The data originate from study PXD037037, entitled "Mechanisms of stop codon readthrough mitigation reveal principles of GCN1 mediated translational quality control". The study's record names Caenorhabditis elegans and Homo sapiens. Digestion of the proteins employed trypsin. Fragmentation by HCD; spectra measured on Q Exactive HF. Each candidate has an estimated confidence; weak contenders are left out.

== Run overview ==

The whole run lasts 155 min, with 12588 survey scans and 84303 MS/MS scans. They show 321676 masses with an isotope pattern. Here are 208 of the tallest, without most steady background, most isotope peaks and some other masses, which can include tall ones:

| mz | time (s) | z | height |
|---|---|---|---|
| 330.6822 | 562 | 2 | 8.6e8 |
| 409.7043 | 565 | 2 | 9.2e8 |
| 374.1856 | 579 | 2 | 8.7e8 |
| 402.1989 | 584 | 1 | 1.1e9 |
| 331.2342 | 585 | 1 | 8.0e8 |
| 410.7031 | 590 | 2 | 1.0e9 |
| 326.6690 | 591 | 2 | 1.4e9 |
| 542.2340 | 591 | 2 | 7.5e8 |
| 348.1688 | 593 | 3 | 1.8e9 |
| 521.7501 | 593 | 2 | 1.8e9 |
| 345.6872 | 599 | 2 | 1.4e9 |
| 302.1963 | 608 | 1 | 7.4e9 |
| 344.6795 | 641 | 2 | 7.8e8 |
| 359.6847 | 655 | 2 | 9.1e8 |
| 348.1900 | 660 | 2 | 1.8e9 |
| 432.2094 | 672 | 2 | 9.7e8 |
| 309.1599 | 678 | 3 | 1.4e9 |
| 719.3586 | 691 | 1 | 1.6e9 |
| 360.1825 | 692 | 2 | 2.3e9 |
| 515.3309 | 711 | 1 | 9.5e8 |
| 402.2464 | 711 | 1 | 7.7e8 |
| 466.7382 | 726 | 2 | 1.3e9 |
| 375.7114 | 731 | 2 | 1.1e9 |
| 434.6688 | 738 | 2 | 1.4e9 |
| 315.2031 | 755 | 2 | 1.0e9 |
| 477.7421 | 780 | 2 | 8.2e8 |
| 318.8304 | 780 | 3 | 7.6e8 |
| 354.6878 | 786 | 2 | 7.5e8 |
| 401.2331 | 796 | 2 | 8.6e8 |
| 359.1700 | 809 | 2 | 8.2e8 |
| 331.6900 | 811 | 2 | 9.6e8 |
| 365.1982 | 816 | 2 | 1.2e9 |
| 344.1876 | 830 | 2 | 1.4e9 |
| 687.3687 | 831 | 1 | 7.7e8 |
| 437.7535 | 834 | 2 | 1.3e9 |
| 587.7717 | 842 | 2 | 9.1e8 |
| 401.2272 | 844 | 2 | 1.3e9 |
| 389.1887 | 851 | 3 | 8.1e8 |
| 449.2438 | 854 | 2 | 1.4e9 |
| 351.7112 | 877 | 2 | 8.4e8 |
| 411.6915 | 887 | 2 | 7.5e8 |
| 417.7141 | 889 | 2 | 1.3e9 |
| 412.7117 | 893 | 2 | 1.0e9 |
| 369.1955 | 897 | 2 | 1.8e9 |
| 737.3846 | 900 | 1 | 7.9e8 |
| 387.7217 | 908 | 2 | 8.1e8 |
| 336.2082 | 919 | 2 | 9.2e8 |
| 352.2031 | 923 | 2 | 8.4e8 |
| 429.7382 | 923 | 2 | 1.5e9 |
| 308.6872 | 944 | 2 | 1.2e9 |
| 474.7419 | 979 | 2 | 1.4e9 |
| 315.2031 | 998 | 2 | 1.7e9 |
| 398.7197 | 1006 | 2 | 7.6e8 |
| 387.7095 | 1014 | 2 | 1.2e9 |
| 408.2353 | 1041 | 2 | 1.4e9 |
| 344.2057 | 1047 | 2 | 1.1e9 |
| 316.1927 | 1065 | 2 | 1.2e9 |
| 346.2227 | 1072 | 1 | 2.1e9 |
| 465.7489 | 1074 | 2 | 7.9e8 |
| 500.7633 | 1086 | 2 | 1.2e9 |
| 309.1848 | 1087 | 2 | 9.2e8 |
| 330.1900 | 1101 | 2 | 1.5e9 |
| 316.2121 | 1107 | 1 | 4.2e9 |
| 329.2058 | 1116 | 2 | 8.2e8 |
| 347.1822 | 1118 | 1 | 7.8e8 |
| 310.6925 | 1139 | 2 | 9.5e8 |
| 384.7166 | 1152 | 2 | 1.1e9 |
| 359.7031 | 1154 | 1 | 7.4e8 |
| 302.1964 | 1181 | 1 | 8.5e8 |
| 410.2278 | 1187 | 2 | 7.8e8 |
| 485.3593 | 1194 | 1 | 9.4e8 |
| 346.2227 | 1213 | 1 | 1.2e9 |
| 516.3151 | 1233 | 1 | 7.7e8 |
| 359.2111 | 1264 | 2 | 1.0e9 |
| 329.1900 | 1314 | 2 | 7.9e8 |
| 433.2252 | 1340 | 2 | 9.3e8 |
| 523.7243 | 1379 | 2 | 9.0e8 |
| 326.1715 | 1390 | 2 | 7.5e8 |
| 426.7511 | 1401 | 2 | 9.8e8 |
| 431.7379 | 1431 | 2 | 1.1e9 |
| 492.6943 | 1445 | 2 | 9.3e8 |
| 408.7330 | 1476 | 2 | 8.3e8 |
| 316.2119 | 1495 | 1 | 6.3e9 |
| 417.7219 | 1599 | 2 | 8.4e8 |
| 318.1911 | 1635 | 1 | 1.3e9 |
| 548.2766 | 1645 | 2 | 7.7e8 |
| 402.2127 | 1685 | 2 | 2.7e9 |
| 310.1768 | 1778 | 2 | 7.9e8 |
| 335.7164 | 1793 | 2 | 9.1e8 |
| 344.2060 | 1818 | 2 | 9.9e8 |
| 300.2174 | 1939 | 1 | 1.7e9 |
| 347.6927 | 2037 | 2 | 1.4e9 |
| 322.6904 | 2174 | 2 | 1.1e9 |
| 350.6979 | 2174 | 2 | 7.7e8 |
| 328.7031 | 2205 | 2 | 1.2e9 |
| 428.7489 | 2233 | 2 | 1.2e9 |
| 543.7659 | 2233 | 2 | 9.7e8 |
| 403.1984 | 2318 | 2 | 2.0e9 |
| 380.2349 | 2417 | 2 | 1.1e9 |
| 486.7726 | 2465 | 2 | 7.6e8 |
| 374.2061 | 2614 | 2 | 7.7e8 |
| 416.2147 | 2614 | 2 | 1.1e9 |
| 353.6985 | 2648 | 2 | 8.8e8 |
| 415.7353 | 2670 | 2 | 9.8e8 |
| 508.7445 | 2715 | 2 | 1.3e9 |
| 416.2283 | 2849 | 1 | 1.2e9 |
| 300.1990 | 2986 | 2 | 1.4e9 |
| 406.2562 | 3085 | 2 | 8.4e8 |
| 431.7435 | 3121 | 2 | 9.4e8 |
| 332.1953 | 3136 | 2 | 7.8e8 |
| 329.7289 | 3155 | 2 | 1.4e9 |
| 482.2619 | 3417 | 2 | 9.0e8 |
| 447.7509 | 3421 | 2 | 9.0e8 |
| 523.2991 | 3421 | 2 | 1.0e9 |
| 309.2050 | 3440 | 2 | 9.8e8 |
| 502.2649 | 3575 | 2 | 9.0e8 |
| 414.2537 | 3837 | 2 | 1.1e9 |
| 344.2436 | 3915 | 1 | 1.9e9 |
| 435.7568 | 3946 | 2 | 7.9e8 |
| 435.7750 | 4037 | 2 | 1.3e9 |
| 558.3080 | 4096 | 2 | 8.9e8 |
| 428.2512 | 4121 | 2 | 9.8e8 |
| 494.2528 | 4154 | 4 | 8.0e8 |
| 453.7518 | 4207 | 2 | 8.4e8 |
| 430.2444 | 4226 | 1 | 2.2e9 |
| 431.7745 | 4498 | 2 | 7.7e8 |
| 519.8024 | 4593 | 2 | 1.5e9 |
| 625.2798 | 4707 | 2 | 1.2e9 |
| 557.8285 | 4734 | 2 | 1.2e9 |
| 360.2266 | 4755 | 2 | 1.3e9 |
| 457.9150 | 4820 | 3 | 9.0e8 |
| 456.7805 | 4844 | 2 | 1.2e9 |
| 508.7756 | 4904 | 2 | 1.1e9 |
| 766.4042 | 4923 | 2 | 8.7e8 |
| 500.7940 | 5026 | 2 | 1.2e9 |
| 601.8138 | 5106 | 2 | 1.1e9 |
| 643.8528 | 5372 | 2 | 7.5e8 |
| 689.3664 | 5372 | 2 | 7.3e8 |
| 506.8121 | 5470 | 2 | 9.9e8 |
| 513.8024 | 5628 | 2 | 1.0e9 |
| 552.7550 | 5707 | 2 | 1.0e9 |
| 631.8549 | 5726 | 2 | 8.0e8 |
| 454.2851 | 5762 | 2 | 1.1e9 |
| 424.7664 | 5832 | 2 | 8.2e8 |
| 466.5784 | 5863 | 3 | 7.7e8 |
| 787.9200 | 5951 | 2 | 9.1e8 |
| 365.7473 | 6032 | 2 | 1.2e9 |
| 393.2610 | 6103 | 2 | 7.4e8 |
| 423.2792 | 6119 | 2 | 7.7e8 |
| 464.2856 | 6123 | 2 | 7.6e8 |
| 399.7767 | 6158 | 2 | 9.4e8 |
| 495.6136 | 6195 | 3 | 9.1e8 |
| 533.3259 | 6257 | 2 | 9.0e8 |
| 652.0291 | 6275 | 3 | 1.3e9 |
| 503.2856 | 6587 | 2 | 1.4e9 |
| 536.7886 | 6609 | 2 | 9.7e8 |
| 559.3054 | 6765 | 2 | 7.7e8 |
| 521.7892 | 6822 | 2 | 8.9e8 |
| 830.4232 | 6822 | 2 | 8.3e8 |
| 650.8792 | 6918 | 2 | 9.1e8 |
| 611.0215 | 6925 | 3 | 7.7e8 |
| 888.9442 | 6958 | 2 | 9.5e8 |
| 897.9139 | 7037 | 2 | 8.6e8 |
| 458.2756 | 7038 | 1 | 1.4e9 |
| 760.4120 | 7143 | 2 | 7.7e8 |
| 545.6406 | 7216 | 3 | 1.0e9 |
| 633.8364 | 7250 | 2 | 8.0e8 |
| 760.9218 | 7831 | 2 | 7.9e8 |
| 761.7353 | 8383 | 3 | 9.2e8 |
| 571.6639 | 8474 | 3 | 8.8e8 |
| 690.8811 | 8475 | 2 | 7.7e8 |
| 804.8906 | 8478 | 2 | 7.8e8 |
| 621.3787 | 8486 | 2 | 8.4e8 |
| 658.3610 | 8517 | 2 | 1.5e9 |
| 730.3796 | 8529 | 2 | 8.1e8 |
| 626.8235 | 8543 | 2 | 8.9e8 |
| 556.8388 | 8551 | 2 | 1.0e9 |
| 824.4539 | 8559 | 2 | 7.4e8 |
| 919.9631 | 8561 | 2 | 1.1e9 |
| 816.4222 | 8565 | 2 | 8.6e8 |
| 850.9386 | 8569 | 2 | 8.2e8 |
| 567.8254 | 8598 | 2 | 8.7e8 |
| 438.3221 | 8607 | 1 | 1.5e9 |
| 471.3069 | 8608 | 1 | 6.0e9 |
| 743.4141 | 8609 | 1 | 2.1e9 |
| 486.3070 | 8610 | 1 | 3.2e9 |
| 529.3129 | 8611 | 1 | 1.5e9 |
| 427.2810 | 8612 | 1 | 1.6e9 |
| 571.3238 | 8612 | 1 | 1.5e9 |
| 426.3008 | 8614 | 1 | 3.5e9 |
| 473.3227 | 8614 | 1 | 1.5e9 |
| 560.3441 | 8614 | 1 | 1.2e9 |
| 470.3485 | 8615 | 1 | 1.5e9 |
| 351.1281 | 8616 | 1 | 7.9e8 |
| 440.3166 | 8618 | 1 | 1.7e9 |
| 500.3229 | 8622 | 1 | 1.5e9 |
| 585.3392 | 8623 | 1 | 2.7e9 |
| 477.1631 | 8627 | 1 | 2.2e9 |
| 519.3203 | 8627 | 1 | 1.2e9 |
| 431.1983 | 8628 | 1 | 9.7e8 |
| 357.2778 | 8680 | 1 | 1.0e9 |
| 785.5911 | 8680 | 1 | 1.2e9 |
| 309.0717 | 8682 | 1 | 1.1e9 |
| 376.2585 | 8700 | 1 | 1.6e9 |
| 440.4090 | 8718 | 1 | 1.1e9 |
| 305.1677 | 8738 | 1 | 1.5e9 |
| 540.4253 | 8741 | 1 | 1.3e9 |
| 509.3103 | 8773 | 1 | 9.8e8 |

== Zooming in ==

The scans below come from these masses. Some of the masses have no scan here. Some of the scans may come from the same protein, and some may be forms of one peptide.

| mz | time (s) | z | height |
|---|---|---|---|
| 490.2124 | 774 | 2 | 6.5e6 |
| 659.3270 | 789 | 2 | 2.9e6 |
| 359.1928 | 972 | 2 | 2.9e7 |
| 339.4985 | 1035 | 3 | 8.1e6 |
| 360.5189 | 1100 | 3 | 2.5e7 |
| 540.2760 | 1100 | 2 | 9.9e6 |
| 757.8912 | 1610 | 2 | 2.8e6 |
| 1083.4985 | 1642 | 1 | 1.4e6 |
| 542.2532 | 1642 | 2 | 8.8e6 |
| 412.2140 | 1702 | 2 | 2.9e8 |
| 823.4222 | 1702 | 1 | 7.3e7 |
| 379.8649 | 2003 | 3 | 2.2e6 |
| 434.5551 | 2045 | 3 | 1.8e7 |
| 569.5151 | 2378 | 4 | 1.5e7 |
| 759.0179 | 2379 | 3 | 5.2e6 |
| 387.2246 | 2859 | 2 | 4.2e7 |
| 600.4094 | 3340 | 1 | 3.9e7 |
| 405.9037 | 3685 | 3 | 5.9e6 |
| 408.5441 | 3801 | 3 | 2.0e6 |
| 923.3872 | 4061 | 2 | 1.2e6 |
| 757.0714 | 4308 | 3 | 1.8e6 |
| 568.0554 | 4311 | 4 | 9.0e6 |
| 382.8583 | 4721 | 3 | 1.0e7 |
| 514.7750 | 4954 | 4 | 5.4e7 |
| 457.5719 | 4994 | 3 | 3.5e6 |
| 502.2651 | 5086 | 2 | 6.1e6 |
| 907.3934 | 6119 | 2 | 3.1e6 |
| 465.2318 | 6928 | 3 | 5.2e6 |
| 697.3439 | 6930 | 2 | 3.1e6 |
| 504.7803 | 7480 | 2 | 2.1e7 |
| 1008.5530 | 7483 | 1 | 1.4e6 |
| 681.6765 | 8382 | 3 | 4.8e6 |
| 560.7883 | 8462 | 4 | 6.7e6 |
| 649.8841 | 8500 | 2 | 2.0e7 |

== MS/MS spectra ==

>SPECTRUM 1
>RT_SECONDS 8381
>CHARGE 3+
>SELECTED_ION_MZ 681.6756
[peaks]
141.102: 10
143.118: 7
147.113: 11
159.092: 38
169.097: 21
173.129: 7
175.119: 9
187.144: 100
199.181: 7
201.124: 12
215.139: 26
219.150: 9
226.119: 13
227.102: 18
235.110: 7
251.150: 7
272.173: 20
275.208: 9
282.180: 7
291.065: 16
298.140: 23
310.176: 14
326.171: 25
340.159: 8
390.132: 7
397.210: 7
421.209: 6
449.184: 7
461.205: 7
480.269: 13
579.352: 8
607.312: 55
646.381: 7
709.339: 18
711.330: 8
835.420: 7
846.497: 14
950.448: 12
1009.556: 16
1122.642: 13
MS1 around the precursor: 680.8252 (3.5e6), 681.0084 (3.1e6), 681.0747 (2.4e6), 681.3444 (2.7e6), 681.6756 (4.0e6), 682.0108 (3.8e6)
Peak labels:
147.11: y1+
310.18: y2+
607.31: y5+
835.42: y7+
950.45: y8+
169.10: b2+
282.18: b3+
421.21: y3-H2O+
141.10: a2+
298.14: internal PAE
326.17: internal PEV
340.16: internal PQN
397.21: internal DIPA
461.21: internal PAEY
Assignment: APIPEVPQNFDDIPAEYK, 90%
Source protein: Fatty-acid and retinol-binding protein 2 (far-2, P34383)

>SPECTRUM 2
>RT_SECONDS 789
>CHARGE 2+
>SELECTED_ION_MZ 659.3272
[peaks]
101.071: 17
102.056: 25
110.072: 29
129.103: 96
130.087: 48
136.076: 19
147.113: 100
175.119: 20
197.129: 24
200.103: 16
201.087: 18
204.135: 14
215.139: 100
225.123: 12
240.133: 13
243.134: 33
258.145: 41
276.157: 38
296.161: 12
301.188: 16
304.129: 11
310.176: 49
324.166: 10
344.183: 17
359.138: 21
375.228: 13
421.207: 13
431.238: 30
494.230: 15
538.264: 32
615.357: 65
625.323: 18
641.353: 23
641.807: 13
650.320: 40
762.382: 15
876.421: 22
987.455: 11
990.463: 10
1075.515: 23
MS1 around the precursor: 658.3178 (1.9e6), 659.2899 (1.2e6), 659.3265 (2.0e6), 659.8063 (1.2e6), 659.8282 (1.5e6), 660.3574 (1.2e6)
Peak labels:
147.11: y1+
310.18: y2+
625.32: y4+
762.38: y5+
876.42: y6+
1075.52: y8+
538.26: y8++
243.13: b2+
129.10: y1-H2O+
130.09: y1-NH3+
421.21: y3-H2O+
987.46: y7-NH3+
494.23: y7-NH3++
225.12: b2-H2O+
296.16: b3-H2O+
990.46: b8-H2O+
102.06: a1+
215.14: a2+
650.32: prec-H2O++
200.10: internal AQ
324.17: internal HK(cm)
101.07: imm(Q)
110.07: imm(H)
136.08: imm(Y)
Assignment: ELAQNHK(cm)EYK, 75%
Source protein: Fatty-acid and retinol-binding protein 2 (far-2, P34383), if the peptide is right

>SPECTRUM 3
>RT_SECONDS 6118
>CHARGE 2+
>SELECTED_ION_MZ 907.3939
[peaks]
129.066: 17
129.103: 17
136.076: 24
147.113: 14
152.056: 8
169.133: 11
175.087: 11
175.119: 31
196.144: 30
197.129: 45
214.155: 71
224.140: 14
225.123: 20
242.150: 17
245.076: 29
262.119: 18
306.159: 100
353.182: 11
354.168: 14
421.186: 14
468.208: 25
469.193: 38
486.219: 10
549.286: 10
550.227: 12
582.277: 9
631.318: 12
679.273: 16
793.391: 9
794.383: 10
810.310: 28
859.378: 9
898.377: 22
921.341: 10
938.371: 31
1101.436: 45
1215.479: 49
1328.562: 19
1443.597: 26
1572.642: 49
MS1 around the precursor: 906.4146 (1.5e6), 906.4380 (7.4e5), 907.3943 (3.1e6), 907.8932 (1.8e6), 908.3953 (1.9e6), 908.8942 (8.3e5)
Peak labels:
175.12: y1+
306.16: y2+
421.19: y3+
550.23: y4+
679.27: y5+
810.31: y6+
938.37: y7+
1101.44: y8+
1215.48: y9+
1328.56: y10+
1443.60: y11+
1572.64: y12+
242.15: b2+
486.22: b4+
921.34: y7-NH3+
224.14: b2-H2O+
225.12: b2-NH3+
353.18: b3-H2O+
354.17: b3-NH3+
468.21: b4-H2O+
469.19: b4-NH3+
582.28: b5-NH3+
859.38: b7-NH3+
214.16: a2+
898.38: prec-H2O++
245.08: internal ED
136.08: imm(Y)
Assignment: QIEDLNYQMEEDMR, 99%
Source protein: Intermediate filament protein ifa-4 (ifa-4, P90900)

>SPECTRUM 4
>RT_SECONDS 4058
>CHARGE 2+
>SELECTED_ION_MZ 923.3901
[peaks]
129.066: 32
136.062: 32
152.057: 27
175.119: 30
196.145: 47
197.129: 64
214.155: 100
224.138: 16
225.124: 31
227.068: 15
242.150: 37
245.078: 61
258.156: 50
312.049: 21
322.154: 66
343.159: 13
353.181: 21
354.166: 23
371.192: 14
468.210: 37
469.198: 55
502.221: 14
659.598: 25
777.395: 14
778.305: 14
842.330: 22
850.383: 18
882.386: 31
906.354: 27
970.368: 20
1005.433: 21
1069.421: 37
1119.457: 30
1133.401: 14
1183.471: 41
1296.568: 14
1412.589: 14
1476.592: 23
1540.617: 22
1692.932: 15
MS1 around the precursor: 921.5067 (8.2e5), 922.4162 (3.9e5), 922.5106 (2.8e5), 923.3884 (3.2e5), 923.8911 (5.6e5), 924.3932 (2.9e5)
Relative to scan 3, this peptide measures about 31.99 Da heavier. The peaks in common include scan 3's b2+ and y1+. Shifted by that mass: scan 3's y7+ to 970.37.
Peak labels:
175.12: y1+
322.15: y2+
970.37: y7+
242.15: b2+
371.19: b3+
258.16: y2-CH4SO+
778.31: y6-CH4SO+
1069.42: y8-CH4SO+
1183.47: y9-CH4SO+
1540.62: y12-CH4SO+
224.14: b2-H2O+
225.12: b2-NH3+
353.18: b3-H2O+
354.17: b3-NH3+
468.21: b4-H2O+
469.20: b4-NH3+
214.16: a2+
343.16: internal DLN
Assignment: QIEDLNYQM(ox)EEDM(ox)R, 90%
Source protein: Intermediate filament protein ifa-4 (ifa-4, P90900)

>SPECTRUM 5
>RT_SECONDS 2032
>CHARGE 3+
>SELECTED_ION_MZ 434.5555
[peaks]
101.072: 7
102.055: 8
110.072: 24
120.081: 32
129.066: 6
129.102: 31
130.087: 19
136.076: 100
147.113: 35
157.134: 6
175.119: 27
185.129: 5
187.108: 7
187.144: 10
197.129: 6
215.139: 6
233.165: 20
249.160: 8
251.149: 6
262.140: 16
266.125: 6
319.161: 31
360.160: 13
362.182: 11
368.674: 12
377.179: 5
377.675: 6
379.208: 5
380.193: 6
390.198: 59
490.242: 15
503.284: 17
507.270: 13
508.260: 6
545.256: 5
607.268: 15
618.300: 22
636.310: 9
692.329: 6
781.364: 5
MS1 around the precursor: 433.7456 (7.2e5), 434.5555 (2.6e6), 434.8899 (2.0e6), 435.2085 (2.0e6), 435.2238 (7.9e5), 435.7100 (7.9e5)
Peak labels:
147.11: y1+
262.14: y2+
319.16: y3+
390.20: y4+
503.28: y5+
380.19: b3+
636.31: b5+
129.10: y1-H2O+
130.09: y1-NH3+
362.18: b3-H2O+
490.24: b4-H2O+
618.30: b5-H2O+
781.36: b6-H2O+
102.06: a1+
215.14: a2+
129.07: internal AG
157.13: internal LA-CO
185.13: internal LA
251.15: internal LH
266.13: internal HQ
379.21: internal LHQ
507.27: internal LHQQ
101.07: imm(Q)
110.07: imm(H)
136.08: imm(Y)
Assignment: ELHQQYLAGDK, 99%
Source protein: Fatty-acid and retinol-binding protein 2 (far-2, P34383)

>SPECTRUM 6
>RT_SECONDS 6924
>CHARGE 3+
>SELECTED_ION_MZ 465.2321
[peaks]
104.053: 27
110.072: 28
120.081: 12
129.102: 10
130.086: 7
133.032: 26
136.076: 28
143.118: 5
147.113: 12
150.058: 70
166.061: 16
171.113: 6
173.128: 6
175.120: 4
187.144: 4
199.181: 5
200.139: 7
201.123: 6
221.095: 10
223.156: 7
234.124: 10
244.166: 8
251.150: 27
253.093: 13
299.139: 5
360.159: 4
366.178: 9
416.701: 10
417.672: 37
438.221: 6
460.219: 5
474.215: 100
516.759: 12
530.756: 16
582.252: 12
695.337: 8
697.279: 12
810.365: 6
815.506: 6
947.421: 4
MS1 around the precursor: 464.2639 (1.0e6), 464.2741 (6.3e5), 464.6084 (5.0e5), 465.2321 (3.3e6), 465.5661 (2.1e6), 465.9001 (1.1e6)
Peak labels:
150.06: y1+
221.10: y2+
251.15: b2+
366.18: b3+
582.25: b5+
695.34: b6+
416.70: b7++
947.42: b8+
474.22: b8++
530.76: b9++
223.16: a2+
253.09: internal HD
104.05: imm(M)
110.07: imm(H)
Assignment: IHDSEIHDLLAM, 99%
Source protein: Intermediate filament protein ifa-4 (ifa-4, P90900)

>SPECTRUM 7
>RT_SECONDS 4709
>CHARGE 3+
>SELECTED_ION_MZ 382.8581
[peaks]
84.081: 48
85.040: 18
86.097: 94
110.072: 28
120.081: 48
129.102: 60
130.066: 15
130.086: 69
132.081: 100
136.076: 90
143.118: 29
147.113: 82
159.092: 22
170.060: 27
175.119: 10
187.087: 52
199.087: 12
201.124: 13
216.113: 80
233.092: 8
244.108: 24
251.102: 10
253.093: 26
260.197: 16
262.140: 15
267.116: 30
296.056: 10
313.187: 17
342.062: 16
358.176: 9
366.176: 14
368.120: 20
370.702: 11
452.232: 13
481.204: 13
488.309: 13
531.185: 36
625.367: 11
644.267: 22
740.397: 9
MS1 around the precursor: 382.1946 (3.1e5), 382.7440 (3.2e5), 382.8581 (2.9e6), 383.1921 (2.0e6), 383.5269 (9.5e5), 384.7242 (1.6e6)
Peak labels:
147.11: y1+
260.20: y2+
488.31: y4+
625.37: y5+
313.19: y5++
740.40: y6+
370.70: y6++
452.23: y7++
244.11: b2+
129.10: y1-H2O+
130.09: y1-NH3+
216.11: a2+
253.09: internal DH
366.18: internal HDI
368.12: internal DHD
481.20: internal DHDI
531.19: internal YDHD
84.08: imm(K-NH3)
86.10: imm(L/I)
110.07: imm(H)
136.08: imm(Y)
159.09: imm(W)
Assignment: GWYDHDIIK, 99%
Source protein: Multicopper oxidase (CELE_F21D5.3, Q19687)

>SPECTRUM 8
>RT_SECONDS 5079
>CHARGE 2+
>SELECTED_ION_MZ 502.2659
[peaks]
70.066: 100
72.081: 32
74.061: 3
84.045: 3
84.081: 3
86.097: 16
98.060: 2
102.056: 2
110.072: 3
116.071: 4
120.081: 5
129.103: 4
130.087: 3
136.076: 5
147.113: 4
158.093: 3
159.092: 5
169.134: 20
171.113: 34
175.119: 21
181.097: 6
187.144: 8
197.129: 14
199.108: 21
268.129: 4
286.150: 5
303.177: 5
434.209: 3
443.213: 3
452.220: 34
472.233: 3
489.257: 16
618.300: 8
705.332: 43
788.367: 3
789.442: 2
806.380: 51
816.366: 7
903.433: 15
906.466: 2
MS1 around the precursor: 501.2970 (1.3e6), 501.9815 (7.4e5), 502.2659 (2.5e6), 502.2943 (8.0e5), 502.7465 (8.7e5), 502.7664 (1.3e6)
Peak labels: no ion series assigned
Assignment: no peptide assigned

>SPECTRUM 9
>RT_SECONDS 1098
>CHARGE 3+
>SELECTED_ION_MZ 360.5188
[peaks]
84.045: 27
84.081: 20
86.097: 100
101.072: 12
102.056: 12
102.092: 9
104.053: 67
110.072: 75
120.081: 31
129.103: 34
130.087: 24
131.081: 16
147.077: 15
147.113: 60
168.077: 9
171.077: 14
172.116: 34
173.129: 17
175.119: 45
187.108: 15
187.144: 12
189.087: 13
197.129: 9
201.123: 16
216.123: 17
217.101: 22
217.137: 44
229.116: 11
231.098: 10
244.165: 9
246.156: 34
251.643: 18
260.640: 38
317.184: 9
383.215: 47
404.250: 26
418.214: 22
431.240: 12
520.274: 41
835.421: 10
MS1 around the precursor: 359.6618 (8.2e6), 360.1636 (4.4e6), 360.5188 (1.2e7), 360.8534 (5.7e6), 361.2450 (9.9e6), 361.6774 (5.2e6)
Peak labels:
175.12: y1+
246.16: y2+
383.22: y3+
520.27: y4+
260.64: y4++
317.18: y5++
835.42: y7+
418.21: y7++
217.14: a2+
173.13: internal SL-CO
201.12: internal SL
229.12: internal ID
86.10: imm(L/I)
104.05: imm(M)
110.07: imm(H)
Assignment: MIDSLHHAR, 99%
Source protein: Intermediate filament protein ifa-4 (ifa-4, P90900)

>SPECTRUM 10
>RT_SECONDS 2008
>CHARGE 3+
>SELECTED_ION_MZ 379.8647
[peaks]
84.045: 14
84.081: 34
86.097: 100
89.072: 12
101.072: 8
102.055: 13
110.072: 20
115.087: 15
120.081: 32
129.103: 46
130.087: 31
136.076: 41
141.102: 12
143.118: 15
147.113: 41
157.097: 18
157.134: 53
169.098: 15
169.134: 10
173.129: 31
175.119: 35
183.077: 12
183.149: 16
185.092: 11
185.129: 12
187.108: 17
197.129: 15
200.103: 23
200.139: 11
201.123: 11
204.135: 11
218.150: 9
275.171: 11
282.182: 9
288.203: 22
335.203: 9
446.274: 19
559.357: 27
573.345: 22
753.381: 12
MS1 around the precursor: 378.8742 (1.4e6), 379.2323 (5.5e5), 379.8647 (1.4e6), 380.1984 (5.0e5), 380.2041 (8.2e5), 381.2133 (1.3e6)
Peak labels:
147.11: y1+
204.14: y2+
275.17: y3+
753.38: y6+
185.09: b2+
129.10: y1-H2O+
130.09: y1-NH3+
187.11: y2-NH3+
157.10: a2+
84.05: imm(E-H2O)
84.08: imm(K-NH3)
86.10: imm(L/I)
102.06: imm(E)
136.08: imm(Y)
Assignment: SPSLYEK(cm)AGK, 70%
Source protein: Fatty-acid and retinol-binding protein 2 (far-2, P34383), if the peptide is right

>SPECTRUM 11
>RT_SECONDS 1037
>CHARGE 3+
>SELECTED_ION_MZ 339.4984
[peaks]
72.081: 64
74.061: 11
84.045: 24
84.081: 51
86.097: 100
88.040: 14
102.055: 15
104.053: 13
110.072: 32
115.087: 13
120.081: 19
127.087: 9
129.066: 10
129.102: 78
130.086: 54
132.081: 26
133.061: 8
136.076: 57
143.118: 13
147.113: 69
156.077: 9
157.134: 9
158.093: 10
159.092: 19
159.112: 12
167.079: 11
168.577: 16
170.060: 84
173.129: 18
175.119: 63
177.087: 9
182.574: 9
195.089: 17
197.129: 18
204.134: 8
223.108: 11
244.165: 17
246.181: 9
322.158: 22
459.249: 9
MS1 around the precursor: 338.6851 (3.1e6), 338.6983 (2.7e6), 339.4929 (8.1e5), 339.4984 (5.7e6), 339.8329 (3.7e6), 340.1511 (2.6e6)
Peak labels:
147.11: y1+
74.06: y1++
246.18: y2+
129.10: y1-H2O+
130.09: y1-NH3+
72.08: imm(V)
84.08: imm(K-NH3)
88.04: imm(D)
110.07: imm(H)
159.09: imm(W)
Assignment: WGHDSTSVK, 90%
Source protein: Intermediate filament protein ifa-4 (ifa-4, P90900)

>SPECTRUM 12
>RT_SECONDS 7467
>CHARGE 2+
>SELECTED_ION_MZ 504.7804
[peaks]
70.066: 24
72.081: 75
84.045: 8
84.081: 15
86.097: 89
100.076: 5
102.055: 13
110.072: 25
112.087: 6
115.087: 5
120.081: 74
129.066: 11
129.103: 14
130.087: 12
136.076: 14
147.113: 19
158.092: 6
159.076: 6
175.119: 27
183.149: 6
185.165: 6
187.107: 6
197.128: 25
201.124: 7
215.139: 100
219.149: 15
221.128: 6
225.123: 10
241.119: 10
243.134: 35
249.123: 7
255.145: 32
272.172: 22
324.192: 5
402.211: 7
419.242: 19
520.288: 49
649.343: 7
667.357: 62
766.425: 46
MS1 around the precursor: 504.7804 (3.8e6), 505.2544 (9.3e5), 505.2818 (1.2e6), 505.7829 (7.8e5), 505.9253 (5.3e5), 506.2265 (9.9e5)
Peak labels:
175.12: y1+
272.17: y2+
419.24: y3+
520.29: y4+
667.36: y5+
766.43: y6+
243.13: b2+
158.09: y1-NH3+
255.15: y2-NH3+
402.21: y3-NH3+
649.34: y5-H2O+
225.12: b2-H2O+
324.19: b3-H2O+
102.06: a1+
215.14: a2+
221.13: internal FT-CO
249.12: internal FT
70.07: imm(P)
72.08: imm(V)
84.05: imm(E-H2O)
86.10: imm(L/I)
112.09: imm(R-NH3)
120.08: imm(F)
Assignment: EIVFTFPR, 99%
Source protein: Intermediate filament protein ifa-4 (ifa-4, P90900)

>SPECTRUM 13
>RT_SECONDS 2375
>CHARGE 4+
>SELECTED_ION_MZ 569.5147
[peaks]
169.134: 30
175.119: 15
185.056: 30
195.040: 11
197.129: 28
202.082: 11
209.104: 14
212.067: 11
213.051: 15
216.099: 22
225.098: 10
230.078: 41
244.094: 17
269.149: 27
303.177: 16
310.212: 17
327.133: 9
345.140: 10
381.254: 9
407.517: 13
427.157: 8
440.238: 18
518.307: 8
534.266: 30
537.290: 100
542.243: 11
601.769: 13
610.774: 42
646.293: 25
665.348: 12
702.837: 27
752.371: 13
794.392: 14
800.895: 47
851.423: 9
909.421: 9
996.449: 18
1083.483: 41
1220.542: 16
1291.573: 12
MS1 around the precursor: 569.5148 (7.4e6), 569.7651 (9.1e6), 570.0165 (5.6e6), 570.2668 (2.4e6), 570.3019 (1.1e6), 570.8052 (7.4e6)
Peak labels:
175.12: y1+
303.18: y2+
440.24: y3+
537.29: y4+
269.15: y4++
665.35: y5+
794.39: y6+
909.42: y7+
996.45: y8+
1083.48: y9+
542.24: y9++
1220.54: y10+
610.77: y10++
407.52: y10+++
1291.57: y11+
646.29: y11++
702.84: y12++
752.37: y13++
800.90: y14++
534.27: y14+++
851.42: y15++
230.08: b2+
601.77: y10-H2O++
212.07: b2-H2O+
213.05: b2-NH3+
427.16: b4-H2O+
202.08: a2+
169.13: internal PV-CO
197.13: internal PV
209.10: internal AH
216.10: internal NT
225.10: internal HS
244.09: internal NE
310.21: internal PVL
327.13: internal TNE-H2O
345.14: internal TNE
518.31: internal PVLAH
Assignment: DNTNETPVLAHSSDEQPHQR, 99%
Source protein: C-type lectin domain-containing protein 91 (clec-91, Q94417)

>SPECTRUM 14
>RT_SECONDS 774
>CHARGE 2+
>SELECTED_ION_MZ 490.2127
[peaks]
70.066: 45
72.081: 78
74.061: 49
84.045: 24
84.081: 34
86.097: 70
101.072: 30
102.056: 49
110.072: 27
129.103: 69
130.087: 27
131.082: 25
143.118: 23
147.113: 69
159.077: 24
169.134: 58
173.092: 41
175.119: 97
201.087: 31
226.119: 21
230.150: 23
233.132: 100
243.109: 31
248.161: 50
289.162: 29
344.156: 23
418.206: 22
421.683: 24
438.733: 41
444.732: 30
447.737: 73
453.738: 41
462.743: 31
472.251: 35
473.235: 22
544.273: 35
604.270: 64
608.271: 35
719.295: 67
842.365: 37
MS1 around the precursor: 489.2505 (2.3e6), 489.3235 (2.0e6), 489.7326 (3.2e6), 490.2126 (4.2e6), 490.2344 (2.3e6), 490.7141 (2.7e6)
Peak labels:
175.12: y1+
289.16: y2+
418.21: y3+
604.27: y5+
719.30: y6+
233.13: a2+
84.05: imm(E-H2O)
86.10: imm(L/I)
102.06: imm(E)
Assignment: M(ox)LDGEENR, 99%
Source protein: Intermediate filament protein ifa-4 (ifa-4, P90900)

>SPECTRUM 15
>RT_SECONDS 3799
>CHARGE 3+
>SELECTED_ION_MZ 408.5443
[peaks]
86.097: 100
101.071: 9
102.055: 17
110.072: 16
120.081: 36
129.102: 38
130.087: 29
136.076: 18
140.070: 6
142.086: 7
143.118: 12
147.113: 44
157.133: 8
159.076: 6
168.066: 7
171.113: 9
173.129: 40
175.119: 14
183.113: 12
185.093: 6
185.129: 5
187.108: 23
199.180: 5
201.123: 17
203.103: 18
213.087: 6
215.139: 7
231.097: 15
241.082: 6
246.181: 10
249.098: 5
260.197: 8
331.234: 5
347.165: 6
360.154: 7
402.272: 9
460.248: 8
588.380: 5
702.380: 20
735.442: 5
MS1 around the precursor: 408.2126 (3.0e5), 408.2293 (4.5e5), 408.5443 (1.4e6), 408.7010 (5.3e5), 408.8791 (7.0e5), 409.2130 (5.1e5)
Peak labels:
147.11: y1+
260.20: y2+
331.23: y3+
402.27: y4+
735.44: y6+
231.10: b2+
129.10: y1-H2O+
130.09: y1-NH3+
213.09: b2-H2O+
203.10: a2+
157.13: internal AL-CO
185.13: internal AL
86.10: imm(L/I)
102.06: imm(E)
120.08: imm(F)
Assignment: TEEEFK(cm)AALK, 75%
Source protein: Fatty-acid and retinol-binding protein 2 (far-2, P34383), if the peptide is right

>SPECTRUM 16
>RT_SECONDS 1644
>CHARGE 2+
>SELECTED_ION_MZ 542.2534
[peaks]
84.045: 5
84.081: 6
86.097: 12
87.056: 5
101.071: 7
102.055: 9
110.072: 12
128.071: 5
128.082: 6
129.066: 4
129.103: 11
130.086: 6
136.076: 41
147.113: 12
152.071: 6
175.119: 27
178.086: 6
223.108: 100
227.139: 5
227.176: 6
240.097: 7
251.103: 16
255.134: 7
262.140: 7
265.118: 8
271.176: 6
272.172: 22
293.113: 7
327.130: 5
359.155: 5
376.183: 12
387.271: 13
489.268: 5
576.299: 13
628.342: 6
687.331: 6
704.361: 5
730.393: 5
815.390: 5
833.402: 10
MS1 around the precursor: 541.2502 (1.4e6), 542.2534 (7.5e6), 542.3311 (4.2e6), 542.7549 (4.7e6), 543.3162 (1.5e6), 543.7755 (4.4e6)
Peak labels:
147.11: y1+
262.14: y2+
376.18: y3+
489.27: y4+
576.30: y5+
704.36: y6+
833.40: y7+
251.10: b2+
129.10: y1-H2O+
130.09: y1-NH3+
359.16: y3-NH3+
687.33: y6-NH3+
815.39: y7-H2O+
223.11: a2+
265.12: internal YE-CO
293.11: internal YE
84.05: imm(E-H2O)
84.08: imm(K-NH3)
86.10: imm(L/I)
87.06: imm(N)
101.07: imm(Q)
102.06: imm(E)
136.08: imm(Y)
Assignment: SYEQSLNDK, 99%
Source protein: Intermediate filament protein ifa-4 (ifa-4, P90900)

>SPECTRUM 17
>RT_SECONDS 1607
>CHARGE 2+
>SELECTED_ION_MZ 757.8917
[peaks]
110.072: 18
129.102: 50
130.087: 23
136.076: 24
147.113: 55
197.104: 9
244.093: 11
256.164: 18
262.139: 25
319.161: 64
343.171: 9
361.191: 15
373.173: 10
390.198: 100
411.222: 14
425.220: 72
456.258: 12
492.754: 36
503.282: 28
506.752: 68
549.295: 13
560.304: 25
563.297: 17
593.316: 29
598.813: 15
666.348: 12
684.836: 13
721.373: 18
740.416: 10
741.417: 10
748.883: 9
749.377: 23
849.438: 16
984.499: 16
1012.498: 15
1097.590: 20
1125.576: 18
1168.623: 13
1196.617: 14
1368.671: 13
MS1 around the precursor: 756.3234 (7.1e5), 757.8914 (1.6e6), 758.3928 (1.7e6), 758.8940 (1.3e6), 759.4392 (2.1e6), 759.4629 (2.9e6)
Relative to scan 5, this peptide measures about 213.12 Da heavier. Shared peaks include scan 5's y1+, y2+, y3+, y4+ and y5+. Moved by the same mass: that scan's b3+ to 593.32 (b5+ here), b5+ to 849.44 (b7+ here).
Peak labels:
147.11: y1+
262.14: y2+
319.16: y3+
390.20: y4+
503.28: y5+
666.35: y6+
343.17: b3+
456.26: b4+
593.32: b5+
721.37: b6+
361.19: b6++
849.44: b7+
425.22: b7++
1012.50: b8+
506.75: b8++
1125.58: b9+
563.30: b9++
1196.62: b10+
598.81: b10++
1368.67: b12+
684.84: b12++
129.10: y1-H2O+
130.09: y1-NH3+
373.17: y4-NH3+
197.10: b2-NH3+
984.50: a8+
1097.59: a9+
1168.62: a10+
748.88: prec-H2O++
749.38: prec-NH3++
244.09: internal AGD
110.07: imm(H)
136.08: imm(Y)
Assignment: GRELHQQYLAGDK, 99%
Source protein: Fatty-acid and retinol-binding protein 2 (far-2, P34383)

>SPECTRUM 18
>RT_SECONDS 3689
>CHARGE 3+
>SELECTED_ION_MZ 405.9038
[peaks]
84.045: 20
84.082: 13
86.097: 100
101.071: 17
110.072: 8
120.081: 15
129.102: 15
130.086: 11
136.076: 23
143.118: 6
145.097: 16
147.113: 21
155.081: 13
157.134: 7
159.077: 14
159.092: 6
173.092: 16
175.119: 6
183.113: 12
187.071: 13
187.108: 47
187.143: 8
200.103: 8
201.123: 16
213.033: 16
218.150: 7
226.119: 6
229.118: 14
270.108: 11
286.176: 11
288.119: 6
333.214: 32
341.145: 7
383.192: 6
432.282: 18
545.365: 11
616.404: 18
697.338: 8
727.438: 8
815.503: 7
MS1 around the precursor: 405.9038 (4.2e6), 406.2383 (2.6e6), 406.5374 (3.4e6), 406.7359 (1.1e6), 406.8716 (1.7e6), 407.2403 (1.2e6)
Peak labels:
147.11: y1+
333.21: y2+
432.28: y3+
545.37: y4+
616.40: y5+
815.50: y7+
229.12: b2+
129.10: y1-H2O+
130.09: y1-NH3+
727.44: y6-NH3+
383.19: b4-H2O+
201.12: a2+
145.10: internal AT-CO
155.08: internal AT-H2O
159.08: internal DA-CO
173.09: internal AT
187.07: internal DA
200.10: internal AQ
270.11: internal DAT-H2O
286.18: internal VK(cm)
288.12: internal DAT
84.05: imm(Q-NH3)
84.08: imm(K-NH3)
86.10: imm(L/I)
101.07: imm(Q)
Assignment: LDATAQALVK(cm)K, 75%
Source protein: Fatty-acid and retinol-binding protein 2 (far-2, P34383), if the peptide is right

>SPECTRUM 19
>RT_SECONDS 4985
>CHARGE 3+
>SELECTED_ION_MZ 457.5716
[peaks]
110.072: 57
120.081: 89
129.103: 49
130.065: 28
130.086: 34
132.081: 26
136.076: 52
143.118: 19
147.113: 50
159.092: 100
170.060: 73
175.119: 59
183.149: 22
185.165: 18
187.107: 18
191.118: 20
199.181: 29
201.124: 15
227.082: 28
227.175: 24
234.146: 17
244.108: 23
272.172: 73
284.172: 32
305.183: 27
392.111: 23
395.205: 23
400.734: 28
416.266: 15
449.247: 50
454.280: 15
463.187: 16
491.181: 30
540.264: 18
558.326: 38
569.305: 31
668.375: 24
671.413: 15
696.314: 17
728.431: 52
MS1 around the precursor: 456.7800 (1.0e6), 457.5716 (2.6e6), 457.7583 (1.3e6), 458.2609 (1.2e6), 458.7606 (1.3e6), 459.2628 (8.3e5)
Peak labels:
147.11: y1+
284.17: y2+
454.28: y4+
569.31: y5+
668.38: y6+
392.11: b3+
491.18: b4+
129.10: y1-H2O+
130.09: y1-NH3+
540.26: b5-CH4SO+
463.19: a4+
110.07: imm(H)
Assignment: M(ox)EDVLVVDGLHK, 99%
Source protein: Multicopper oxidase (CELE_F21D5.3, Q19687)

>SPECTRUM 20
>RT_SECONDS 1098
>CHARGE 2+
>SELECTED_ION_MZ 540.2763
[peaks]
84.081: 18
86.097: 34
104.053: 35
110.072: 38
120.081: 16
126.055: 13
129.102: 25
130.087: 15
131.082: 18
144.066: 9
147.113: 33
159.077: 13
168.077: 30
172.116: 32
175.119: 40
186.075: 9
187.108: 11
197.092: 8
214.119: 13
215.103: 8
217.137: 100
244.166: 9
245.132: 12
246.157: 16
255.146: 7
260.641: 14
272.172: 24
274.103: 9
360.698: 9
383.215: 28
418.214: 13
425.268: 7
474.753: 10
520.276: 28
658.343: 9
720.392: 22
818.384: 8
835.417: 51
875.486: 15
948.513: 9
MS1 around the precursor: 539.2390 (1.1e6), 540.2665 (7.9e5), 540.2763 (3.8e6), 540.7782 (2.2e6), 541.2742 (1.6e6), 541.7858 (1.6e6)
Same neutral mass as scan 9, in a different charge state and at about the same time. The peaks in common include that scan's y1+, y2+, y3+, y4+, y4++, y7+ and y7++.
Peak labels:
175.12: y1+
246.16: y2+
383.22: y3+
520.28: y4+
260.64: y4++
720.39: y6+
360.70: y6++
835.42: y7+
418.21: y7++
948.51: y8+
474.75: y8++
245.13: b2+
818.38: y7-NH3+
217.14: a2+
86.10: imm(L/I)
104.05: imm(M)
110.07: imm(H)
Assignment: MIDSLHHAR, 99%
Source protein: Intermediate filament protein ifa-4 (ifa-4, P90900)

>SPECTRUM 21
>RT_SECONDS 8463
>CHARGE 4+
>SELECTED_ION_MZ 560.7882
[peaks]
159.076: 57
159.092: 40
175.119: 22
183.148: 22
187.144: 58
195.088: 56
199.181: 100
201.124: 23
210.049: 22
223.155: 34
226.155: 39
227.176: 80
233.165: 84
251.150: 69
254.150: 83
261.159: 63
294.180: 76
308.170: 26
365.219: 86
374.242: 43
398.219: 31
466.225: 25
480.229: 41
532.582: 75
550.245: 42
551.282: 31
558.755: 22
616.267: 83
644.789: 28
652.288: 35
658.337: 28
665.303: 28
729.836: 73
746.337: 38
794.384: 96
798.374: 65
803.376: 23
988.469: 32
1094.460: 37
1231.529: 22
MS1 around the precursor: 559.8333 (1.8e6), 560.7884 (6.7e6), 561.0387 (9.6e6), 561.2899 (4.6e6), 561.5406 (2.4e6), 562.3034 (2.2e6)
Peak labels:
294.18: y2+
365.22: y3+
551.28: y5+
794.38: y7+
466.23: y8++
988.47: y9+
558.76: y10++
1231.53: y11+
616.27: y11++
644.79: y12++
729.84: y14++
798.37: y15++
532.58: y15+++
159.08: b2+
550.25: y10-NH3++
254.15: b3-H2O+
195.09: internal HG
199.18: internal LI-CO
223.16: internal LH-CO
227.18: internal LI
233.17: internal IF-CO
251.15: internal LH
261.16: internal IF
308.17: internal LHG
374.24: internal LIF
398.22: internal FLH
159.09: imm(W)
Assignment: GTLIFLHGLGDQGHGWADAFK, 99%
Source protein: palmitoyl-protein hydrolase (ath-1, A0A061ACY0)

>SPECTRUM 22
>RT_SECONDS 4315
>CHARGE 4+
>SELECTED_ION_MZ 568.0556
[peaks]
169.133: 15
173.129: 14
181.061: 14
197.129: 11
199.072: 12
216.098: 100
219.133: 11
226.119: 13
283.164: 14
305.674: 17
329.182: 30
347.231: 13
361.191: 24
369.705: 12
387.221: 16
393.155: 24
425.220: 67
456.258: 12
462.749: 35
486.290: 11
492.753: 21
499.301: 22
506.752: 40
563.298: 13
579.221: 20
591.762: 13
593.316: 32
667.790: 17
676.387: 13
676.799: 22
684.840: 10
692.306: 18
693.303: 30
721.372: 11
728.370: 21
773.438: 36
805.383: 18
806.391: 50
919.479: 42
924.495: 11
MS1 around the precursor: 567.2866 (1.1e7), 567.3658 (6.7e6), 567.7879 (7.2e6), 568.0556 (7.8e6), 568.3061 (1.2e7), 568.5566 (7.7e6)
Relative to scan 17, the neutral mass is about 754.42 Da heavier. The peaks in common include that scan's b4+, b5+, b6+, b6++, b7++, b8++, b9++ and b12++.
Peak labels:
347.23: y3+
676.39: y6+
773.44: y7+
387.22: y7++
456.26: b4+
593.32: b5+
721.37: b6+
361.19: b6++
425.22: b7++
506.75: b8++
563.30: b9++
684.84: b12++
Assignment: GRELHQQYLAGDKPTLDSLK, 99%
Source protein: Fatty-acid and retinol-binding protein 2 (far-2, P34383)

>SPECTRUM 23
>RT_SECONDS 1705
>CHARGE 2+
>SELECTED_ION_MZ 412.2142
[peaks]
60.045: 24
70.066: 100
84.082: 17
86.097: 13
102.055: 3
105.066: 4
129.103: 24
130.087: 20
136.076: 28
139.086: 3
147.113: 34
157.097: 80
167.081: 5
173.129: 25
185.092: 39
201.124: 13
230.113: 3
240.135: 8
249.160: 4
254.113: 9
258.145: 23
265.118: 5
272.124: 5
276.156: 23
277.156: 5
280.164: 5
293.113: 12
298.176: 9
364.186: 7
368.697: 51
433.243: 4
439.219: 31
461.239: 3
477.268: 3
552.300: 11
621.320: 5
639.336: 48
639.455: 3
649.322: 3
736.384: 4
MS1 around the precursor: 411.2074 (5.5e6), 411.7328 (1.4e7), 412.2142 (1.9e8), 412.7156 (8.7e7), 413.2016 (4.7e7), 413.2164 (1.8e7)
Peak labels:
147.11: y1+
276.16: y2+
439.22: y3+
552.30: y4+
639.34: y5+
736.38: y6+
368.70: y6++
185.09: b2+
272.12: b3+
129.10: y1-H2O+
130.09: y1-NH3+
258.15: y2-H2O+
621.32: y5-H2O+
167.08: b2-H2O+
254.11: b3-H2O+
60.05: a1+
157.10: a2+
173.13: internal SL-CO
201.12: internal SL
249.16: internal LY-CO
265.12: internal YE-CO
277.16: internal LY
280.16: internal PSL-H2O
293.11: internal YE
298.18: internal PSL
364.19: internal SLY
461.24: internal PSLY
70.07: imm(P)
84.08: imm(K-NH3)
86.10: imm(L/I)
102.06: imm(E)
136.08: imm(Y)
Assignment: SPSLYEK, 99%
Source protein: Fatty-acid and retinol-binding protein 2 (far-2, P34383)

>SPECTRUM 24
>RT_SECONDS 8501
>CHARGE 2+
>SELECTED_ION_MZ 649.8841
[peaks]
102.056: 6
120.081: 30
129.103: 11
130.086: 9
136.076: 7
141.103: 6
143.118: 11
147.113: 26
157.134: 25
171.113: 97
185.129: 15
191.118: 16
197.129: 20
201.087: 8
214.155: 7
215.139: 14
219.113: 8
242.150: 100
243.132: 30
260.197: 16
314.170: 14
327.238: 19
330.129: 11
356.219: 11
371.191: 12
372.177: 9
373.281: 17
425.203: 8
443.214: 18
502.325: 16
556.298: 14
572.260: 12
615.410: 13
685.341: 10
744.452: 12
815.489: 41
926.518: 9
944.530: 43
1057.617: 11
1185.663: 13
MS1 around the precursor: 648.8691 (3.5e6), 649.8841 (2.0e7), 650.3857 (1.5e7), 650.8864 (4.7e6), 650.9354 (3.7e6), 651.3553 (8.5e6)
Peak labels:
147.11: y1+
260.20: y2+
373.28: y3+
502.33: y4+
615.41: y5+
744.45: y6+
815.49: y7+
944.53: y8+
1057.62: y9+
1185.66: y11+
171.11: b2+
242.15: b3+
129.10: y1-H2O+
130.09: y1-NH3+
926.52: y8-H2O+
143.12: a2+
214.16: a3+
157.13: internal AL-CO
185.13: internal AL
201.09: internal EA
215.14: internal LE-CO
243.13: internal LE
314.17: internal ALE
330.13: internal EAE
356.22: internal IEL
371.19: internal GALE
372.18: internal EIE
443.21: internal LEAE
102.06: imm(E)
Assignment: LGALEAEIELLK, 99%
Source protein: Intermediate filament protein ifa-4 (ifa-4, P90900)

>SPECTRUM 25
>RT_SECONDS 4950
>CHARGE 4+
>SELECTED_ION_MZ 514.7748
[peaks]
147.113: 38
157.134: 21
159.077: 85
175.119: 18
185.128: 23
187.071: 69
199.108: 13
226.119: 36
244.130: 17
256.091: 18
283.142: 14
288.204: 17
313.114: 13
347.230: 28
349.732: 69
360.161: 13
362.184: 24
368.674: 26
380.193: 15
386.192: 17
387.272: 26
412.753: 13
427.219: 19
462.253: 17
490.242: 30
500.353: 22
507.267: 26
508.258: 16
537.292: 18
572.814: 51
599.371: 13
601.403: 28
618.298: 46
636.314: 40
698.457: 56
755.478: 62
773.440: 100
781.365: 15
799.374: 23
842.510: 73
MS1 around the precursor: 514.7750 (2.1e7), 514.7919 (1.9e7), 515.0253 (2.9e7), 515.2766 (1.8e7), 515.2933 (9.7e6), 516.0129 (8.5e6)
Against scan 22, this peptide measures about 213.12 Da lighter. Shared peaks include that scan's y3+ and y7+. Moved by the same mass: scan 22's b5+ to 380.19 (b3+ here), b6+ to 508.26 (b4+ here).
Peak labels:
147.11: y1+
347.23: y3+
462.25: y4+
773.44: y7+
537.29: y10++
572.81: y11++
380.19: b3+
508.26: b4+
636.31: b5+
799.37: b6+
362.18: b3-H2O+
490.24: b4-H2O+
618.30: b5-H2O+
781.37: b6-H2O+
427.22: internal PTLD
507.27: internal LHQQ
Assignment: ELHQQYLAGDKPTLDSLK, 99%
Source protein: Fatty-acid and retinol-binding protein 2 (far-2, P34383)
Looks chimeric with: DASGPTLVLR (2+), giving y1+ 175.12, b2+ 187.07, y2+ 288.20, y3+ 387.27, y4+ 500.35, y5+ 601.40, y6+ 698.46, y7+ 755.48, y8+ 842.51

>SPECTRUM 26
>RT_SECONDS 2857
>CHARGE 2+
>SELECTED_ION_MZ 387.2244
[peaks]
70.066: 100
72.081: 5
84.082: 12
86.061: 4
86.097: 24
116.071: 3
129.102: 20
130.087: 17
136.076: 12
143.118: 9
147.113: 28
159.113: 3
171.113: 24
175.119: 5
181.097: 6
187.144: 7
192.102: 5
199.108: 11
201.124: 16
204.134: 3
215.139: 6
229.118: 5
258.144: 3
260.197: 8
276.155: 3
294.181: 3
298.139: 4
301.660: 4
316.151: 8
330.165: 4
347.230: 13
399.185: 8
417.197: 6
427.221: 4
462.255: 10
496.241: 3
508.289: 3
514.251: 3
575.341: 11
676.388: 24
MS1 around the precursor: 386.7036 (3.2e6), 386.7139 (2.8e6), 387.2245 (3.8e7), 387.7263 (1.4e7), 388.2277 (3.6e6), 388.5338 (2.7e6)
Relative to scan 25, this peptide measures about 1282.64 Da lighter. Recurring here: scan 25's y1+, y3+ and y4+.
Peak labels:
147.11: y1+
260.20: y2+
347.23: y3+
462.26: y4+
575.34: y5+
676.39: y6+
199.11: b2+
427.22: b4+
514.25: b5+
129.10: y1-H2O+
130.09: y1-NH3+
181.10: b2-H2O+
294.18: b3-H2O+
496.24: b5-H2O+
171.11: a2+
187.14: internal TL-CO
201.12: internal SL
215.14: internal TL
229.12: internal LD
298.14: internal LDS-H2O
316.15: internal LDS
330.17: internal TLD
417.20: internal TLDS
70.07: imm(P)
84.08: imm(K-NH3)
86.10: imm(L/I)
Assignment: PTLDSLK, 99%
Source protein: Fatty-acid and retinol-binding protein 2 (far-2, P34383) (or a close relative)

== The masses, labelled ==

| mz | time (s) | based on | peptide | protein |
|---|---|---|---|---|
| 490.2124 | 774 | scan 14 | M(ox)LDGEENR | ifa-4 |
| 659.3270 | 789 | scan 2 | ELAQNHK(cm)EYK (uncertain) | far-2, if the peptide is right |
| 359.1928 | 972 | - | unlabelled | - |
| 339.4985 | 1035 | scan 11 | WGHDSTSVK | ifa-4 |
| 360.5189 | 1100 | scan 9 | MIDSLHHAR | ifa-4 |
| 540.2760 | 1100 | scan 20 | MIDSLHHAR | ifa-4 |
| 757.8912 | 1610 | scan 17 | GRELHQQYLAGDK | far-2 |
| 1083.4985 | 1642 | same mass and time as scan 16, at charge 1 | SYEQSLNDK | ifa-4 |
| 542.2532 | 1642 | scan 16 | SYEQSLNDK | ifa-4 |
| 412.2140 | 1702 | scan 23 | SPSLYEK | far-2 |
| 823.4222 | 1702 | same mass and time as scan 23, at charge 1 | SPSLYEK | far-2 |
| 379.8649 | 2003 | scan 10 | SPSLYEK(cm)AGK (uncertain) | far-2, if the peptide is right |
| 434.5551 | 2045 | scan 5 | ELHQQYLAGDK | far-2 |
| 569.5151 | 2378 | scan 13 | DNTNETPVLAHSSDEQPHQR | clec-91 |
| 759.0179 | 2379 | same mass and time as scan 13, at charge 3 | DNTNETPVLAHSSDEQPHQR | clec-91 |
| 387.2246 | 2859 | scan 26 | PTLDSLK | far-2 (or a close relative) |
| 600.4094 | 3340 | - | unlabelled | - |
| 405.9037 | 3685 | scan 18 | LDATAQALVK(cm)K (uncertain) | far-2, if the peptide is right |
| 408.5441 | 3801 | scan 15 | TEEEFK(cm)AALK (uncertain) | far-2, if the peptide is right |
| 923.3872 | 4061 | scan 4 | QIEDLNYQM(ox)EEDM(ox)R | ifa-4 |
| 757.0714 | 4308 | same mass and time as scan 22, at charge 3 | GRELHQQYLAGDKPTLDSLK | far-2 |
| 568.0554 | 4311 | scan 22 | GRELHQQYLAGDKPTLDSLK | far-2 |
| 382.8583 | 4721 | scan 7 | GWYDHDIIK | Multicopper oxidase (Q19687) |
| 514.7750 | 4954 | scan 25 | ELHQQYLAGDKPTLDSLK | far-2 |
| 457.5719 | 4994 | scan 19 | M(ox)EDVLVVDGLHK | Multicopper oxidase (Q19687) |
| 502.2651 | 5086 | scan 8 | unlabelled | - |
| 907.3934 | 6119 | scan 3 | QIEDLNYQMEEDMR | ifa-4 |
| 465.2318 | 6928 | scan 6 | IHDSEIHDLLAM | ifa-4 |
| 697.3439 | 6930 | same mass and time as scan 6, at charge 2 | IHDSEIHDLLAM | ifa-4 |
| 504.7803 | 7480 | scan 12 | EIVFTFPR | ifa-4 |
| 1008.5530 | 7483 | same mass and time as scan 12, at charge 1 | EIVFTFPR | ifa-4 |
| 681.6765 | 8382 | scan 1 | APIPEVPQNFDDIPAEYK | far-2 |
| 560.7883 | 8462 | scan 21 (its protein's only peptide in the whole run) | GTLIFLHGLGDQGHGWADAFK | ath-1 (rests on one peptide) |
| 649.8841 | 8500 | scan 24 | LGALEAEIELLK | ifa-4 |

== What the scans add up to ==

- Scans 1, 5, 17, 22, 23, 25 and 26: 7 peptides of Fatty-acid and retinol-binding protein 2 (far-2, P34383). These scans cover residues 18-35, 81-87 and 117-136 of its 182 residues. 1 of the peptides could also come from a close relative. Scans 2, 10, 15 and 18 may belong here too.
- Scans 3, 4, 6, 9, 11, 12, 14, 16, 20 and 24: 8 peptides of Intermediate filament protein ifa-4 (ifa-4, P90900). These scans cover residues 109-117, 180-191, 211-219, 249-260, 355-377, 415-422 and 506-513 of its 575 residues.
- Scans 7 and 19: 2 peptides of Multicopper oxidase (CELE_F21D5.3, Q19687). These scans cover residues 103-114 and 299-307 of its 743 residues.